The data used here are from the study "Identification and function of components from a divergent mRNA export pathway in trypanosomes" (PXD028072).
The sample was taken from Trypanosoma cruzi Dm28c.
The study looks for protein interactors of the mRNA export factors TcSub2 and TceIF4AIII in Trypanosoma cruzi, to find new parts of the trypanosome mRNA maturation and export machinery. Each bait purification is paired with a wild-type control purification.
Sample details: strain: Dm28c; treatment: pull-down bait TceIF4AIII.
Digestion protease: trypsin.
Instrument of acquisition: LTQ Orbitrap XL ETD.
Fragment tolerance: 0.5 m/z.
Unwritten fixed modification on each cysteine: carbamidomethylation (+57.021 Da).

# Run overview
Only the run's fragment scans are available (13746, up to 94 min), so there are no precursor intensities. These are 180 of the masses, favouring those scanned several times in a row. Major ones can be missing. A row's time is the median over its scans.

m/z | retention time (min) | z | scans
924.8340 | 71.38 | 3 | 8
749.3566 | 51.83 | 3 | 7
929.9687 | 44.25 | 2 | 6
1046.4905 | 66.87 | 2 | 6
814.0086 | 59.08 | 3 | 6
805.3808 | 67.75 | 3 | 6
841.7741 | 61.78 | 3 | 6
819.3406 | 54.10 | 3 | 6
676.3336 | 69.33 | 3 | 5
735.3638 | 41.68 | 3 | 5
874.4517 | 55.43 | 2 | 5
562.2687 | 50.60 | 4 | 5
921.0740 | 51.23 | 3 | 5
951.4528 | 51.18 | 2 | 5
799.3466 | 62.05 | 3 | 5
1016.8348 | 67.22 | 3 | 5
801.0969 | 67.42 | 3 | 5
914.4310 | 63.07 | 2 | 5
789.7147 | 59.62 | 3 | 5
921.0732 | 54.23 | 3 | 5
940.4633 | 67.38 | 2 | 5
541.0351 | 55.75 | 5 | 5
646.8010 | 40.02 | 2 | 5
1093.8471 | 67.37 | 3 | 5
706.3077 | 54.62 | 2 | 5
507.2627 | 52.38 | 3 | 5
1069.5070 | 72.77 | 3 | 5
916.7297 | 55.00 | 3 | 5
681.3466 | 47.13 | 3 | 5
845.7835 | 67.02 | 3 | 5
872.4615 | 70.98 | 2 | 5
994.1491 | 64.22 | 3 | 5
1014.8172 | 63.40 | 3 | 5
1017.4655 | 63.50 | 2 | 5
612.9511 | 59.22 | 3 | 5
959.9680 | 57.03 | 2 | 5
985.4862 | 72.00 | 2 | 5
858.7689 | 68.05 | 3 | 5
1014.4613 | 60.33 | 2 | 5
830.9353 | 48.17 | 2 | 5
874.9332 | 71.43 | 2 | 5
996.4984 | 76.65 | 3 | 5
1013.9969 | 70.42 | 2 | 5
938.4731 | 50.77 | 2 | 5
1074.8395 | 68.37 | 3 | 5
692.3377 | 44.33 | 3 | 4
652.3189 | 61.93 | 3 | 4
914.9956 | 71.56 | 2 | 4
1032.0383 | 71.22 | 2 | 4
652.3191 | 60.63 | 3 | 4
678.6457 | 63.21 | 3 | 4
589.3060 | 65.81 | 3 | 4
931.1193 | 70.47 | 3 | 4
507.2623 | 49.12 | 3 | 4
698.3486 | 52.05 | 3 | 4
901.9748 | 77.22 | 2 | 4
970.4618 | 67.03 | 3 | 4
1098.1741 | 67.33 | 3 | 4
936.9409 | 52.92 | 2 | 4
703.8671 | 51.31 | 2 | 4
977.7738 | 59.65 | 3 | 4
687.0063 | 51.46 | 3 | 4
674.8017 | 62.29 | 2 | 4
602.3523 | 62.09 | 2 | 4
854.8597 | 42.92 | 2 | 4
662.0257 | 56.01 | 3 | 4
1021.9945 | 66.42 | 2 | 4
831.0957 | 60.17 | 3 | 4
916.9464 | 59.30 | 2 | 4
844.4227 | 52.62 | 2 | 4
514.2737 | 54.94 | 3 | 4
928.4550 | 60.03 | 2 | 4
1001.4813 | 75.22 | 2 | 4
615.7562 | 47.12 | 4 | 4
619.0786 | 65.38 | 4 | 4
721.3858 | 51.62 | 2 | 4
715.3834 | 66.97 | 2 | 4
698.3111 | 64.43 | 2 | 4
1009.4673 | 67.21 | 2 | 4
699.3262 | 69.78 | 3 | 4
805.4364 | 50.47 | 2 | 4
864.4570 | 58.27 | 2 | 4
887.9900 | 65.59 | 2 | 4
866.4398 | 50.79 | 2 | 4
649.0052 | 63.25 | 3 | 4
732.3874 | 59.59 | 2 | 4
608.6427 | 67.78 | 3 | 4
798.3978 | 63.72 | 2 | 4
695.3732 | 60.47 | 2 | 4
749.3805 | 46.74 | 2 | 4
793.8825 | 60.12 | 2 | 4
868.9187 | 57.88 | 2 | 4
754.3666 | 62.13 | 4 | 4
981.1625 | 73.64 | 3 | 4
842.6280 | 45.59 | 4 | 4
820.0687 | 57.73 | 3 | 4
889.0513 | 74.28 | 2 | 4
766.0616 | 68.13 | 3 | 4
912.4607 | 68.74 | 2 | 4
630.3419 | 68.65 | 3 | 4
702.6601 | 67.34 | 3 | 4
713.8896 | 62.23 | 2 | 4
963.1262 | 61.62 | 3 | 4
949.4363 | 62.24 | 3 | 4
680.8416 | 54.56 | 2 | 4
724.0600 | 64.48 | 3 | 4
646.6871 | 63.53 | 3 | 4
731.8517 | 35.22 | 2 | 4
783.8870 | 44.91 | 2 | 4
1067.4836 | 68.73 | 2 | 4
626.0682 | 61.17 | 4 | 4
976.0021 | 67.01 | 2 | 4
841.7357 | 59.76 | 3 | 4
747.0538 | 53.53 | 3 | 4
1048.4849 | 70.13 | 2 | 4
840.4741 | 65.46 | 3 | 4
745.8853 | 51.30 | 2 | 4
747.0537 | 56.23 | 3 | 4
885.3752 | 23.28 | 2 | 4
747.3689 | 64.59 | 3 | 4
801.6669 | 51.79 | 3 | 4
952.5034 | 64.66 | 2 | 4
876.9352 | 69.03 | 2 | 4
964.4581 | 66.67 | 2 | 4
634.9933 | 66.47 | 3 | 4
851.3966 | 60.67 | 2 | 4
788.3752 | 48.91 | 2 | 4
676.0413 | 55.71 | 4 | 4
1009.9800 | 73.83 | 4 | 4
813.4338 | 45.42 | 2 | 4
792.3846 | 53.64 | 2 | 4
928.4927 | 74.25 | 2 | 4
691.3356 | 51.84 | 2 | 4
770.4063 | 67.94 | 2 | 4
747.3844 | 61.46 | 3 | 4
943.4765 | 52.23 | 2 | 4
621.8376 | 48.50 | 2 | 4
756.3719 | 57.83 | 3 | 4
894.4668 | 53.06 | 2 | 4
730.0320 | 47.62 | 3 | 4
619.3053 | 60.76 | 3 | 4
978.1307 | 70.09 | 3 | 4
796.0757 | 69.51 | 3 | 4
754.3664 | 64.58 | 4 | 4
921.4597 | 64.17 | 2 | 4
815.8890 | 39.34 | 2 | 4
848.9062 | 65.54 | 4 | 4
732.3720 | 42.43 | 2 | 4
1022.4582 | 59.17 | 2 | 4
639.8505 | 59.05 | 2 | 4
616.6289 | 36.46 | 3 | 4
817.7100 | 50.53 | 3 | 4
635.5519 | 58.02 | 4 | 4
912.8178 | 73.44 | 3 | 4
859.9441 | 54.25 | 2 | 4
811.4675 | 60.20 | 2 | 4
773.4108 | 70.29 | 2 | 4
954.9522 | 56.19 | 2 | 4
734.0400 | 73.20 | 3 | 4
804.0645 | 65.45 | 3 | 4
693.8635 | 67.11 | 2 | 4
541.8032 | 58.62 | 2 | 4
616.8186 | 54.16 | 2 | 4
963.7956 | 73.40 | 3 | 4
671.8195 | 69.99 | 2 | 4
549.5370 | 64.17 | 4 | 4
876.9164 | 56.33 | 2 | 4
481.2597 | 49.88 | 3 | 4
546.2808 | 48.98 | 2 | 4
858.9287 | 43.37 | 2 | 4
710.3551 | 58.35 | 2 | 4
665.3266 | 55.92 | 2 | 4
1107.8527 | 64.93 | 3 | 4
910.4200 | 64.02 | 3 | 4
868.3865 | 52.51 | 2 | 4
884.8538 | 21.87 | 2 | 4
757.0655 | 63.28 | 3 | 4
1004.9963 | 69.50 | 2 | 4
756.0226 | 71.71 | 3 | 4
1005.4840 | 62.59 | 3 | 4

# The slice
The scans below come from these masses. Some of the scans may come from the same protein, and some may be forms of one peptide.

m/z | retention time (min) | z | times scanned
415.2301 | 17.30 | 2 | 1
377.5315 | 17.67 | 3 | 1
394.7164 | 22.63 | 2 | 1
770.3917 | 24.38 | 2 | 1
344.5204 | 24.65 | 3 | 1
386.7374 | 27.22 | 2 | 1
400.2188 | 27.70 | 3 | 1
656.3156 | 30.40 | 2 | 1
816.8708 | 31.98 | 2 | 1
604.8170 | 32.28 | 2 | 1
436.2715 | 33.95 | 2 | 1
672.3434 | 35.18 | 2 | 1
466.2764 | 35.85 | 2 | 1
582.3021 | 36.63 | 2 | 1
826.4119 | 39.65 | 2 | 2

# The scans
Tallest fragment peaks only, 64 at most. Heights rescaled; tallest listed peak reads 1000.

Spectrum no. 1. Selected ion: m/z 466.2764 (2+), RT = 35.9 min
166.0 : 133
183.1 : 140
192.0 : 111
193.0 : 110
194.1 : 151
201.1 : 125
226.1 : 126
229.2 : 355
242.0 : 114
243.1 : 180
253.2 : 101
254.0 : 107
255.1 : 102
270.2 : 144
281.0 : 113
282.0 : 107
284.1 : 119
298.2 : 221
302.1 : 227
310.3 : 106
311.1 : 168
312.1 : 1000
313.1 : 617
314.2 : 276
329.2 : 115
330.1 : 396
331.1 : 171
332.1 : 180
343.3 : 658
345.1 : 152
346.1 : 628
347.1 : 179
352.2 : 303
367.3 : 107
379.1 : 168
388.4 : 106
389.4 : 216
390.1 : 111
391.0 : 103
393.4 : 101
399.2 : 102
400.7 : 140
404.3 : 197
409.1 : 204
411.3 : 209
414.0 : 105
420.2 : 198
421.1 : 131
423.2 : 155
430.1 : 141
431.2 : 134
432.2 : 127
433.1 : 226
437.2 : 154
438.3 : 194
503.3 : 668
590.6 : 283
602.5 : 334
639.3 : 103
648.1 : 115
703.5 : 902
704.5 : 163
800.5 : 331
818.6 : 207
Peak assignments: 404.3: y4, 503.3: y5, 602.5: y6, 703.5: y7, 352.2: y7 2+, 818.6: y8, 229.2: b2, 330.1: b3, 312.1: b3-H2O, 411.3: b4-H2O, 201.1: a2, 704.5: y7 13C
Proposed peptide: IDTVVSGIK
Probability correct: 0.80

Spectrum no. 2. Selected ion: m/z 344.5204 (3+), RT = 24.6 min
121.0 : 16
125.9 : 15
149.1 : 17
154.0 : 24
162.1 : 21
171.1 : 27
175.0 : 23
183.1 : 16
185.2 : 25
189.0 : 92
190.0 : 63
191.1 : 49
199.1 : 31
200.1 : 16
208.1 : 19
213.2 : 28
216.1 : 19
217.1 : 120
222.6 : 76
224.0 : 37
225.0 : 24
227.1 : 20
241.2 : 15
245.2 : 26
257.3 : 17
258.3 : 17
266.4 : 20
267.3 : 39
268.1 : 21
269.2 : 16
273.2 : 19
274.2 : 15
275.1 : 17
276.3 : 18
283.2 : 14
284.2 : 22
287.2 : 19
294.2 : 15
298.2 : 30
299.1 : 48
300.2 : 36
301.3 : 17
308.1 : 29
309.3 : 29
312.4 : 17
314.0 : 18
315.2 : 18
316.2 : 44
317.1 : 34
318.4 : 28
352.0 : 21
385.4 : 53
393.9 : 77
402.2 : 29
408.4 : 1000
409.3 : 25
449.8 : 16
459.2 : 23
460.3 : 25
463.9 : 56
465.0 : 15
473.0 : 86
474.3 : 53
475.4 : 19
Peak assignments: 175.0: y1, 408.4: y7 2+, 473.0: y8 2+, 217.1: b2, 189.0: a2
Proposed peptide: SELAKAQER
Probability correct: 0.75

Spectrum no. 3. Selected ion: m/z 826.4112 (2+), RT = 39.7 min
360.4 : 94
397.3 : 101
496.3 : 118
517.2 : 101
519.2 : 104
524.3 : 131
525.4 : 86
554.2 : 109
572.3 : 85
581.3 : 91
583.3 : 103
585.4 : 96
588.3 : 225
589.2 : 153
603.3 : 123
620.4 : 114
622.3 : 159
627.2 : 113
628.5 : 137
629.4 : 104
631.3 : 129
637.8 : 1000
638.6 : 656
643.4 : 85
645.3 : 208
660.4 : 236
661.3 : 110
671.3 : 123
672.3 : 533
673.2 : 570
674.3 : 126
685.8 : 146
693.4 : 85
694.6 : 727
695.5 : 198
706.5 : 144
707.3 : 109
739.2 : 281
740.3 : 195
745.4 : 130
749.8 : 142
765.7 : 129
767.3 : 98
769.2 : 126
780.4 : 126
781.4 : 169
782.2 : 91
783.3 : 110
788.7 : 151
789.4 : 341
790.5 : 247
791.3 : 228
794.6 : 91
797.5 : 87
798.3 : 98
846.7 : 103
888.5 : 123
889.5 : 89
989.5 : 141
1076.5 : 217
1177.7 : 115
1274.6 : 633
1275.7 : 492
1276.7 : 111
Peak assignments: 603.3: y7, 660.4: y8, 789.4: y9, 888.5: y10, 989.5: y11, 1076.5: y12, 1274.6: y14, 637.8: y14 2+, 694.6: y15 2+, 643.4: y8-NH3, 645.3: b6-H2O, 1177.7: y13 or b12, 661.3: y8 13C, 889.5: y10 13C, 1275.7: y14 13C
Proposed peptide: YTLPTSTVEGGAGAEAK
Probability correct: 0.99

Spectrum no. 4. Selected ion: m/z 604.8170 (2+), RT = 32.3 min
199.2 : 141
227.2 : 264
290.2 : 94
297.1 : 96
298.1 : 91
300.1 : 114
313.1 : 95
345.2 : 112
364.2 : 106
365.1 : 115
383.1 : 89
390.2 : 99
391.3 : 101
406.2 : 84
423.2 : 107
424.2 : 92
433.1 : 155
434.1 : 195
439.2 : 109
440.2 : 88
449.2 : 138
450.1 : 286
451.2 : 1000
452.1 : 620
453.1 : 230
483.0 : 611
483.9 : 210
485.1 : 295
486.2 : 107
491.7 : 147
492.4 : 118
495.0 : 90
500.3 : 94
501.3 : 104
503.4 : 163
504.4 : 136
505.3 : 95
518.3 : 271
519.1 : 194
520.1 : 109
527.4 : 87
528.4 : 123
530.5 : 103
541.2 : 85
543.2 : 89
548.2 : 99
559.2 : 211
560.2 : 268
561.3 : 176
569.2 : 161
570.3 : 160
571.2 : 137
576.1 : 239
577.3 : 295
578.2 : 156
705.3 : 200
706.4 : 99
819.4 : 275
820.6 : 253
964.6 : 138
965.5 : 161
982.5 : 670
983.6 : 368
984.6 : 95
Peak assignments: 290.2: y2, 503.4: y4, 705.3: y6, 819.4: y7, 982.5: y8, 491.7: y8 2+, 227.2: b2, 390.2: b3, 483.0: y8-H2O 2+, 199.2: a2, 983.6: y8 13C
Proposed peptide: ILYNTTNVDR
Probability correct: 0.99

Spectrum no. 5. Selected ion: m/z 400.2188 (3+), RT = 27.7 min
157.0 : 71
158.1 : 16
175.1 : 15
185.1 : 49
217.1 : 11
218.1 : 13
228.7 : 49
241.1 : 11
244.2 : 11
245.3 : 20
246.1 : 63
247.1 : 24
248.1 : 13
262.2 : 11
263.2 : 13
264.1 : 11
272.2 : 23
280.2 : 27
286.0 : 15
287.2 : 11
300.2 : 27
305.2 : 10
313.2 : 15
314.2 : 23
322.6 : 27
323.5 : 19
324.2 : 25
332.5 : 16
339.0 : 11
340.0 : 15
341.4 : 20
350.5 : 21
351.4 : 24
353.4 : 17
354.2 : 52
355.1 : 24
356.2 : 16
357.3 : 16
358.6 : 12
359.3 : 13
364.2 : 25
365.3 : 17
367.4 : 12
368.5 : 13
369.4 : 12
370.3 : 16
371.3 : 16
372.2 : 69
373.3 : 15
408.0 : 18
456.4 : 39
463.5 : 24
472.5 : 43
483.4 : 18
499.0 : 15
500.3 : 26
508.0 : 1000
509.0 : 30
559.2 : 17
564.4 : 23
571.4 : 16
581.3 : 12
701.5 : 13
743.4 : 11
Peak assignments: 246.1: y2, 456.4: y4, 228.7: y4 2+, 350.5: y6 2+, 472.5: y8 2+, 508.0: y9 2+, 564.4: y10 2+, 185.1: b2, 500.3: b5, 372.2: b7 2+
Proposed peptide: AIAEDKDPLAR
Probability correct: 0.99

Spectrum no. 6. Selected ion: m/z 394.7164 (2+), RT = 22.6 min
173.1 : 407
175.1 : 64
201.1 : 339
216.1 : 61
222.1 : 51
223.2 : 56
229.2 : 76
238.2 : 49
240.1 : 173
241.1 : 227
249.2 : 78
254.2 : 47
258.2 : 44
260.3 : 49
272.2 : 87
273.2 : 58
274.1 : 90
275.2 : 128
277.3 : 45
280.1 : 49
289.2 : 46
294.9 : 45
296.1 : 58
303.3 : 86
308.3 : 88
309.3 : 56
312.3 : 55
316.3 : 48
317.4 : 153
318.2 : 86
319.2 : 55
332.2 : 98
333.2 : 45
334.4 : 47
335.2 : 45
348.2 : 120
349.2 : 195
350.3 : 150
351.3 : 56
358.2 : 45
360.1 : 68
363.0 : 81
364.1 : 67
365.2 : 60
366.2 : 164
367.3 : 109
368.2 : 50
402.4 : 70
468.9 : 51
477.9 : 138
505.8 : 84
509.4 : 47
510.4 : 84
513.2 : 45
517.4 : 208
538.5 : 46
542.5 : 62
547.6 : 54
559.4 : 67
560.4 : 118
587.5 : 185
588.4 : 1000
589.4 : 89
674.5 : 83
Peak assignments: 175.1: y1, 303.3: y2, 402.4: y3, 517.4: y4, 588.4: y5, 201.1: b2, 272.2: b3, 254.2: b3-H2O, 173.1: a2, 589.4: y5 13C
Proposed peptide: SLADVQR
Probability correct: 0.99

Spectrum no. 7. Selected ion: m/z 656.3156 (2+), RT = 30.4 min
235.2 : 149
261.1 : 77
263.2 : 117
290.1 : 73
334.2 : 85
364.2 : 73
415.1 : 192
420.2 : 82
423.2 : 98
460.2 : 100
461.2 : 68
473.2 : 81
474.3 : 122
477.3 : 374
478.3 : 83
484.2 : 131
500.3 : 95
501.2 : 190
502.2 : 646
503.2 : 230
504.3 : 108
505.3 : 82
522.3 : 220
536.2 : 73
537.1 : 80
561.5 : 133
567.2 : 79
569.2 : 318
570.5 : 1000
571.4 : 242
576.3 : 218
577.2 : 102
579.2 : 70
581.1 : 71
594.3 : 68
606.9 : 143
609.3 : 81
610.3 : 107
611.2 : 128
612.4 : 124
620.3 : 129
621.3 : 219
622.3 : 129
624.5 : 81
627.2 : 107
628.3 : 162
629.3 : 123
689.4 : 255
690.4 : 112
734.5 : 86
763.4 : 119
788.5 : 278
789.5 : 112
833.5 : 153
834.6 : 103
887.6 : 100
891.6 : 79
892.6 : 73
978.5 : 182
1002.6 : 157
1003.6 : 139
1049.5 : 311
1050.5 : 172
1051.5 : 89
Peak assignments: 261.1: y2, 763.4: y6, 891.6: y7, 978.5: y8, 1049.5: y9, 606.9: y10 2+, 263.2: b2, 334.2: b3, 235.2: a2, 1050.5: y9 13C
Proposed peptide: VYASQEEMINK
Probability correct: 0.90

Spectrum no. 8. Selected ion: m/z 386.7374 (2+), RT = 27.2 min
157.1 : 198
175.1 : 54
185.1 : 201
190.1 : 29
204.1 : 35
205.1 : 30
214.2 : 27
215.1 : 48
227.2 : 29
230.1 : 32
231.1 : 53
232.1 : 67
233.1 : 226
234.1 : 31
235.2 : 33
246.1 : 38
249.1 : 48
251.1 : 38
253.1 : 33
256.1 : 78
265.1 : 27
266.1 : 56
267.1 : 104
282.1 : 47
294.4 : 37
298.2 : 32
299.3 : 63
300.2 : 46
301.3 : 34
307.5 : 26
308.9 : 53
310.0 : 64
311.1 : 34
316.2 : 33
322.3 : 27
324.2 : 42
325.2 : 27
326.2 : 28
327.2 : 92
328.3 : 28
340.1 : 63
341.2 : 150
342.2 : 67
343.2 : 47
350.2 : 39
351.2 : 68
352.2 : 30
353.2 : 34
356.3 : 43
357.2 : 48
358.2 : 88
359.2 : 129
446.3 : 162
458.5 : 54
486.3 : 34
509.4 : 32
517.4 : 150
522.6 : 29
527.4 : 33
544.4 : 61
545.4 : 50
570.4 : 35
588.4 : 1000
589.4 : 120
Peak assignments: 175.1: y1, 246.1: y2, 359.2: y3, 446.3: y4, 517.4: y5, 588.4: y6, 185.1: b2, 256.1: b3, 327.2: b4, 341.2: y3-H2O, 157.1: a2 or y1-H2O, 589.4: y6 13C
Proposed peptide: AIAASLAR
Probability correct: 0.99

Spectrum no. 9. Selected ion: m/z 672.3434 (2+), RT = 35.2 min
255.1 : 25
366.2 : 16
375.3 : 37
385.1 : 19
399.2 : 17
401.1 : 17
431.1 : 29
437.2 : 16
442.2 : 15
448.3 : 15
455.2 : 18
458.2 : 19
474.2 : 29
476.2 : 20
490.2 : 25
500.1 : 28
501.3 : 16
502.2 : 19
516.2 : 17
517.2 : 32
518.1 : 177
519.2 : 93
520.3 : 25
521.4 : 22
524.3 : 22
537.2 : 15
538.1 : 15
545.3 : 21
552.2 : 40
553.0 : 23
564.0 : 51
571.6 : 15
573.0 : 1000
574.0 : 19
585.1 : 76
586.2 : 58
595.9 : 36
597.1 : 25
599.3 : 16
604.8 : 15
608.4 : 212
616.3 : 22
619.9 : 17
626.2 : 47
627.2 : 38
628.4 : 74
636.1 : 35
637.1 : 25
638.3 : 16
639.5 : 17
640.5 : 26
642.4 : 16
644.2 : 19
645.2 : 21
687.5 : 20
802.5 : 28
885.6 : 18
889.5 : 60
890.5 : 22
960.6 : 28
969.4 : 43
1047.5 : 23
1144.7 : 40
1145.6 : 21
Peak assignments: 375.3: y3, 545.3: y5, 616.3: y6, 687.5: y7, 802.5: y8, 889.5: y9, 960.6: y10, 1047.5: y11, 1144.7: y12, 573.0: y12 2+, 608.4: y13 2+, 969.4: b12, 524.3: b7-H2O, 890.5: y9 13C, 1145.6: y12 13C
Proposed peptide: GAAPSASDAAAVDLK
Probability correct: 0.99

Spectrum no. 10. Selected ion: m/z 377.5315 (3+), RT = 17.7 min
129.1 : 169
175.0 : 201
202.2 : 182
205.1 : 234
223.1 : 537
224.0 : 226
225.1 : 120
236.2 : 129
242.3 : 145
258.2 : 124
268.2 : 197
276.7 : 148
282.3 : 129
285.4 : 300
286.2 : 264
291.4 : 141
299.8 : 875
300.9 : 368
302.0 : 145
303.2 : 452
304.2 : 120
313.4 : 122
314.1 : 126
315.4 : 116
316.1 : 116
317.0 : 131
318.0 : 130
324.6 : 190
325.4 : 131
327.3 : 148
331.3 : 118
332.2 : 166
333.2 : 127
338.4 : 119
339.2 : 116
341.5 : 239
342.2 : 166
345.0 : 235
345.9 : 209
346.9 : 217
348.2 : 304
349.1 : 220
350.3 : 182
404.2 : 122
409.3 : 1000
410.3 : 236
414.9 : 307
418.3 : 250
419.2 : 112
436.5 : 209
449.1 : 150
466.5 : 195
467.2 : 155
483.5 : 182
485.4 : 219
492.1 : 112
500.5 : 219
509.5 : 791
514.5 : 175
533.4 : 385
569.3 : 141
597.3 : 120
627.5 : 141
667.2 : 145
Peak assignments: 175.0: y1, 303.2: y2, 418.3: y3, 533.4: y4, 509.5: y8 2+, 483.5: b4, 299.8: b5 2+, 414.9: b7 2+, 348.2: b6-H2O 2+, 242.3: b2 or b4 2+
Proposed peptide: LKQLDDDQR
Probability correct: 0.99

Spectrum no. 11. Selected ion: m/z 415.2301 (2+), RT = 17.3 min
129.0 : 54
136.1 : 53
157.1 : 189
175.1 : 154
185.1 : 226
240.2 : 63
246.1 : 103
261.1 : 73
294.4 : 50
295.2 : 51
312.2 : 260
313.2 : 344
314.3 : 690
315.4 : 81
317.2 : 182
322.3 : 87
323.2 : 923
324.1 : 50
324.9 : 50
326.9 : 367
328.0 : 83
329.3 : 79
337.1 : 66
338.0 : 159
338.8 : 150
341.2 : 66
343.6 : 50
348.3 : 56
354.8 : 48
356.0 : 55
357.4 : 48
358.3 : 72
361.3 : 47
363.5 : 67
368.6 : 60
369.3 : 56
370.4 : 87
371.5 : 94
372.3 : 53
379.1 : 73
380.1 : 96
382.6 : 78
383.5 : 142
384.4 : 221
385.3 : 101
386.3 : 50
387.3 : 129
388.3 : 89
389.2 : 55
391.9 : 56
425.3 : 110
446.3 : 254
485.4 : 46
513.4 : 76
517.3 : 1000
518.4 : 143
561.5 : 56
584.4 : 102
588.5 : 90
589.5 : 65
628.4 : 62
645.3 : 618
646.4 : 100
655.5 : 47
Peak assignments: 175.1: y1, 246.1: y2, 317.2: y3, 446.3: y4, 517.3: y5, 645.3: y6, 323.2: y6 2+, 185.1: b2, 313.2: b3, 384.4: b4, 584.4: b6, 655.5: b7, 295.2: b3-H2O, 157.1: a2 or y1-H2O, 518.4: y5 13C, 646.4: y6 13C
Proposed peptide: ALQAEAAR
Probability correct: 0.99

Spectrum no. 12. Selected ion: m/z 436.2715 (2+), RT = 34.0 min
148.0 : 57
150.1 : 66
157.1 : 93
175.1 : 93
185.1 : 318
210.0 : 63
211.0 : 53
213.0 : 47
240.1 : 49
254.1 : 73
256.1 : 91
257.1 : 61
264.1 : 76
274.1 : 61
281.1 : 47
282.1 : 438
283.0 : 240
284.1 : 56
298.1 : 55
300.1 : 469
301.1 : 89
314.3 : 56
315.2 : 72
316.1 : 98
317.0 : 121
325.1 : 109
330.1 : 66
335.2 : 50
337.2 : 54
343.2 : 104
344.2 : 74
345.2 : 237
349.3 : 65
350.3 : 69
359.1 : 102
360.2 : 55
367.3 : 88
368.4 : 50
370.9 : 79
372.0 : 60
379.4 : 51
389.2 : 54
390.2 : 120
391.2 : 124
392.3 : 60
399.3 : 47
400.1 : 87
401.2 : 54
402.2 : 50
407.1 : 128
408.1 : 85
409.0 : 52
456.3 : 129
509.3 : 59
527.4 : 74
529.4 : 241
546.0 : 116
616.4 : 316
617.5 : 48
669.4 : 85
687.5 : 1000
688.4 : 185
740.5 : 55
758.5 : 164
Peak assignments: 175.1: y1, 274.1: y2, 345.2: y3, 529.4: y5, 616.4: y6, 687.5: y7, 758.5: y8, 185.1: b2, 256.1: b3, 343.2: b4, 456.3: b5, 527.4: b6, 399.3: y4-NH3, 740.5: y8-H2O, 325.1: b4-H2O, 509.3: b6-H2O, 315.2: a4, 157.1: a2 or y1-H2O, 669.4: y7-H2O or a8, 617.5: y6 13C, 688.4: y7 13C
Proposed peptide: IAASLAAVR
Probability correct: 0.99

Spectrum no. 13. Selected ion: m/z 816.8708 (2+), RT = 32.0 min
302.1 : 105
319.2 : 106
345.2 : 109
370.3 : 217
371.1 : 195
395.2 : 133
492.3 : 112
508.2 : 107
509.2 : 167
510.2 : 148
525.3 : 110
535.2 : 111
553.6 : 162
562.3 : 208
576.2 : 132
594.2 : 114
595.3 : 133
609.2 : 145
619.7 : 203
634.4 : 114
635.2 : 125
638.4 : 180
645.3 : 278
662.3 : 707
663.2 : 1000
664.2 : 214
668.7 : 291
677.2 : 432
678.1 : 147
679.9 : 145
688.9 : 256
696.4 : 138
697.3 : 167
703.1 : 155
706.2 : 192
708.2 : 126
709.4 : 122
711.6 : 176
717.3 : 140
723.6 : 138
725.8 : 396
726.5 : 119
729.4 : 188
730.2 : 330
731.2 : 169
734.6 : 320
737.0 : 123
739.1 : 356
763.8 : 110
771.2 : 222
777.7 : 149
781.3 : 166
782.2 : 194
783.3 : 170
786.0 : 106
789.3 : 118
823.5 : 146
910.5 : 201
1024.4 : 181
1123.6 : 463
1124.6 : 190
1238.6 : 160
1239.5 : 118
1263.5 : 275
Peak assignments: 395.2: y4, 510.2: y5, 609.2: y6, 1263.5: y12, 739.1: y14 2+, 370.3: b4, 595.3: b6, 709.4: b7, 823.5: b8, 910.5: b9, 1024.4: b10, 1123.6: b11, 1238.6: b12, 677.2: b13 2+, 734.6: b15 2+, 1124.6: b11 13C, 1239.5: b12 13C
Proposed peptide: GVGRPQNNSNVDDGGF
Probability correct: 0.99

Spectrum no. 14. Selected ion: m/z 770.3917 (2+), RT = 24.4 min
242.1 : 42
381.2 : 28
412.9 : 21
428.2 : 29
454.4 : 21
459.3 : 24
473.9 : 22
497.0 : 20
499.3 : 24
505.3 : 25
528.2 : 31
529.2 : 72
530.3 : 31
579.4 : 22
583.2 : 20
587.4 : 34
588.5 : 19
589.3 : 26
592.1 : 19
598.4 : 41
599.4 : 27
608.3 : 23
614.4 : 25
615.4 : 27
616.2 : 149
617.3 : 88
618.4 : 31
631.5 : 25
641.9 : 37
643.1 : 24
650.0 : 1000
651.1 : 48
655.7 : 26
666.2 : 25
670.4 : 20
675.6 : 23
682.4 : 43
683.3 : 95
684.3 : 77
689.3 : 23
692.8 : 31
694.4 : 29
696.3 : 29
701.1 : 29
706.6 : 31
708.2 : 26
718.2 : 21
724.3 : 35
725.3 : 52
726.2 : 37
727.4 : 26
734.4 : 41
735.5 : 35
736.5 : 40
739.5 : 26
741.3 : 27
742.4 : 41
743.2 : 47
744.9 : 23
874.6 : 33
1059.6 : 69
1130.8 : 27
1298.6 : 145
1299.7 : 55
Peak assignments: 459.3: y4, 587.4: y6, 874.6: y9, 1059.6: y11, 1298.6: y14, 650.0: y14 2+, 242.1: b2, 1299.7: y14 13C
Proposed peptide: LQPAANAEASGATNPK
Probability correct: 0.99

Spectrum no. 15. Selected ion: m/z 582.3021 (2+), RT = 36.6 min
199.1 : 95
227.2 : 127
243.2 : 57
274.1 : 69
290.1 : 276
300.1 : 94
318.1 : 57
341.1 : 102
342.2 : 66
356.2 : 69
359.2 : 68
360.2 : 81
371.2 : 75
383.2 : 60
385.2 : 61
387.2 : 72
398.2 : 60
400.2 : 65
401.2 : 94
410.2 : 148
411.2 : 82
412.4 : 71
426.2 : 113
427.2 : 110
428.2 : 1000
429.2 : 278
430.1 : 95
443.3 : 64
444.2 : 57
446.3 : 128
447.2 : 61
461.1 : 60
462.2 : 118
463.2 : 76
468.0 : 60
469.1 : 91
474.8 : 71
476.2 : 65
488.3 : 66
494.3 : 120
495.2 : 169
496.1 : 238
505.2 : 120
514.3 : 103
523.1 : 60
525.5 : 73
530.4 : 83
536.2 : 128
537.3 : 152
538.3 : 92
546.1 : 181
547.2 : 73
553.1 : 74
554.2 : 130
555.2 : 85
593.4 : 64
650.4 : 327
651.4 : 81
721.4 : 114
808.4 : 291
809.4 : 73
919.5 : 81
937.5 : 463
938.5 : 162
Peak assignments: 494.3: y4, 593.4: y5, 650.4: y6, 721.4: y7, 808.4: y8, 937.5: y9, 227.2: b2, 356.2: b3, 443.3: b4, 514.3: b5, 476.2: y4-H2O, 199.1: a2, 651.4: y6 13C, 809.4: y8 13C, 938.5: y9 13C
Proposed peptide: LLESAGVEMSK
Probability correct: 0.70
Other candidates: LLESAGVEM[Oxidation]AK - 0.30

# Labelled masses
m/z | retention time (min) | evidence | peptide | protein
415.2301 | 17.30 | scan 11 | ALQAEAAR | threonine--tRNA ligase (V5ASA0)
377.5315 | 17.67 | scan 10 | LKQLDDDQR | Putative cytoskeleton associated protein (A0A2V2UYF6)
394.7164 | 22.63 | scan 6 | SLADVQR | threonine--tRNA ligase (V5ASA0)
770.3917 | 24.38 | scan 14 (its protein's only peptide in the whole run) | LQPAANAEASGATNPK | Protein dpy-30 (V5BHK4) (rests on one peptide)
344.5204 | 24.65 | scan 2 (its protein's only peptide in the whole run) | SELAKAQER (uncertain) | EF-hand domain-containing protein (A0A2V2WHQ0), if the peptide is right (rests on one peptide)
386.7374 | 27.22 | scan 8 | AIAASLAR | Delta-1-pyrroline-5-carboxylate synthase (V5B5L8)
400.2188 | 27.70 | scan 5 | AIAEDKDPLAR | Delta-1-pyrroline-5-carboxylate synthase (V5B5L8)
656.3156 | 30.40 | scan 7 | VYASQEEMINK | Putative cytoskeleton associated protein (A0A2V2UYF6)
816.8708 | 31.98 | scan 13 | GVGRPQNNSNVDDGGF | Probable eukaryotic initiation factor 4A (A0A2V2W284)
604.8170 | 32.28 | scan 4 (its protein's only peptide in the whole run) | ILYNTTNVDR | Uncharacterized protein (V5AVE3) (rests on one peptide)
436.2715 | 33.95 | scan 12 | IAASLAAVR | Delta-1-pyrroline-5-carboxylate synthase (V5B5L8)
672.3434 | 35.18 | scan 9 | GAAPSASDAAAVDLK | threonine--tRNA ligase (V5ASA0)
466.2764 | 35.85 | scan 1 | IDTVVSGIK (uncertain) | Delta-1-pyrroline-5-carboxylate synthase (V5B5L8), if the peptide is right
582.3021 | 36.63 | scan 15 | LLESAGVEMSK (uncertain) | a variant or close relative of Putative cytoskeleton associated protein (A0A2V2UYF6), if the peptide is right
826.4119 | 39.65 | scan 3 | YTLPTSTVEGGAGAEAK | threonine--tRNA ligase (V5ASA0)

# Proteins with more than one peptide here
- Scans 3, 6, 9 and 11: 4 peptides of threonine--tRNA ligase (TCDM_08438, V5ASA0). These scans cover residues 16-30, 294-301, 616-632 and 797-803 of its 816 residues.
- Scans 5, 8 and 12: 3 peptides of Delta-1-pyrroline-5-carboxylate synthase (TCDM_02659, V5B5L8). These scans cover residues 253-261, 393-403 and 603-610 of its 752 residues. Scan 1 may belong here too.
- Scans 7 and 10: 2 peptides of Putative cytoskeleton associated protein (C4B63_76g22, A0A2V2UYF6). These scans cover residues 199-209 and 239-247 of its 371 residues. Scan 15 may belong here too.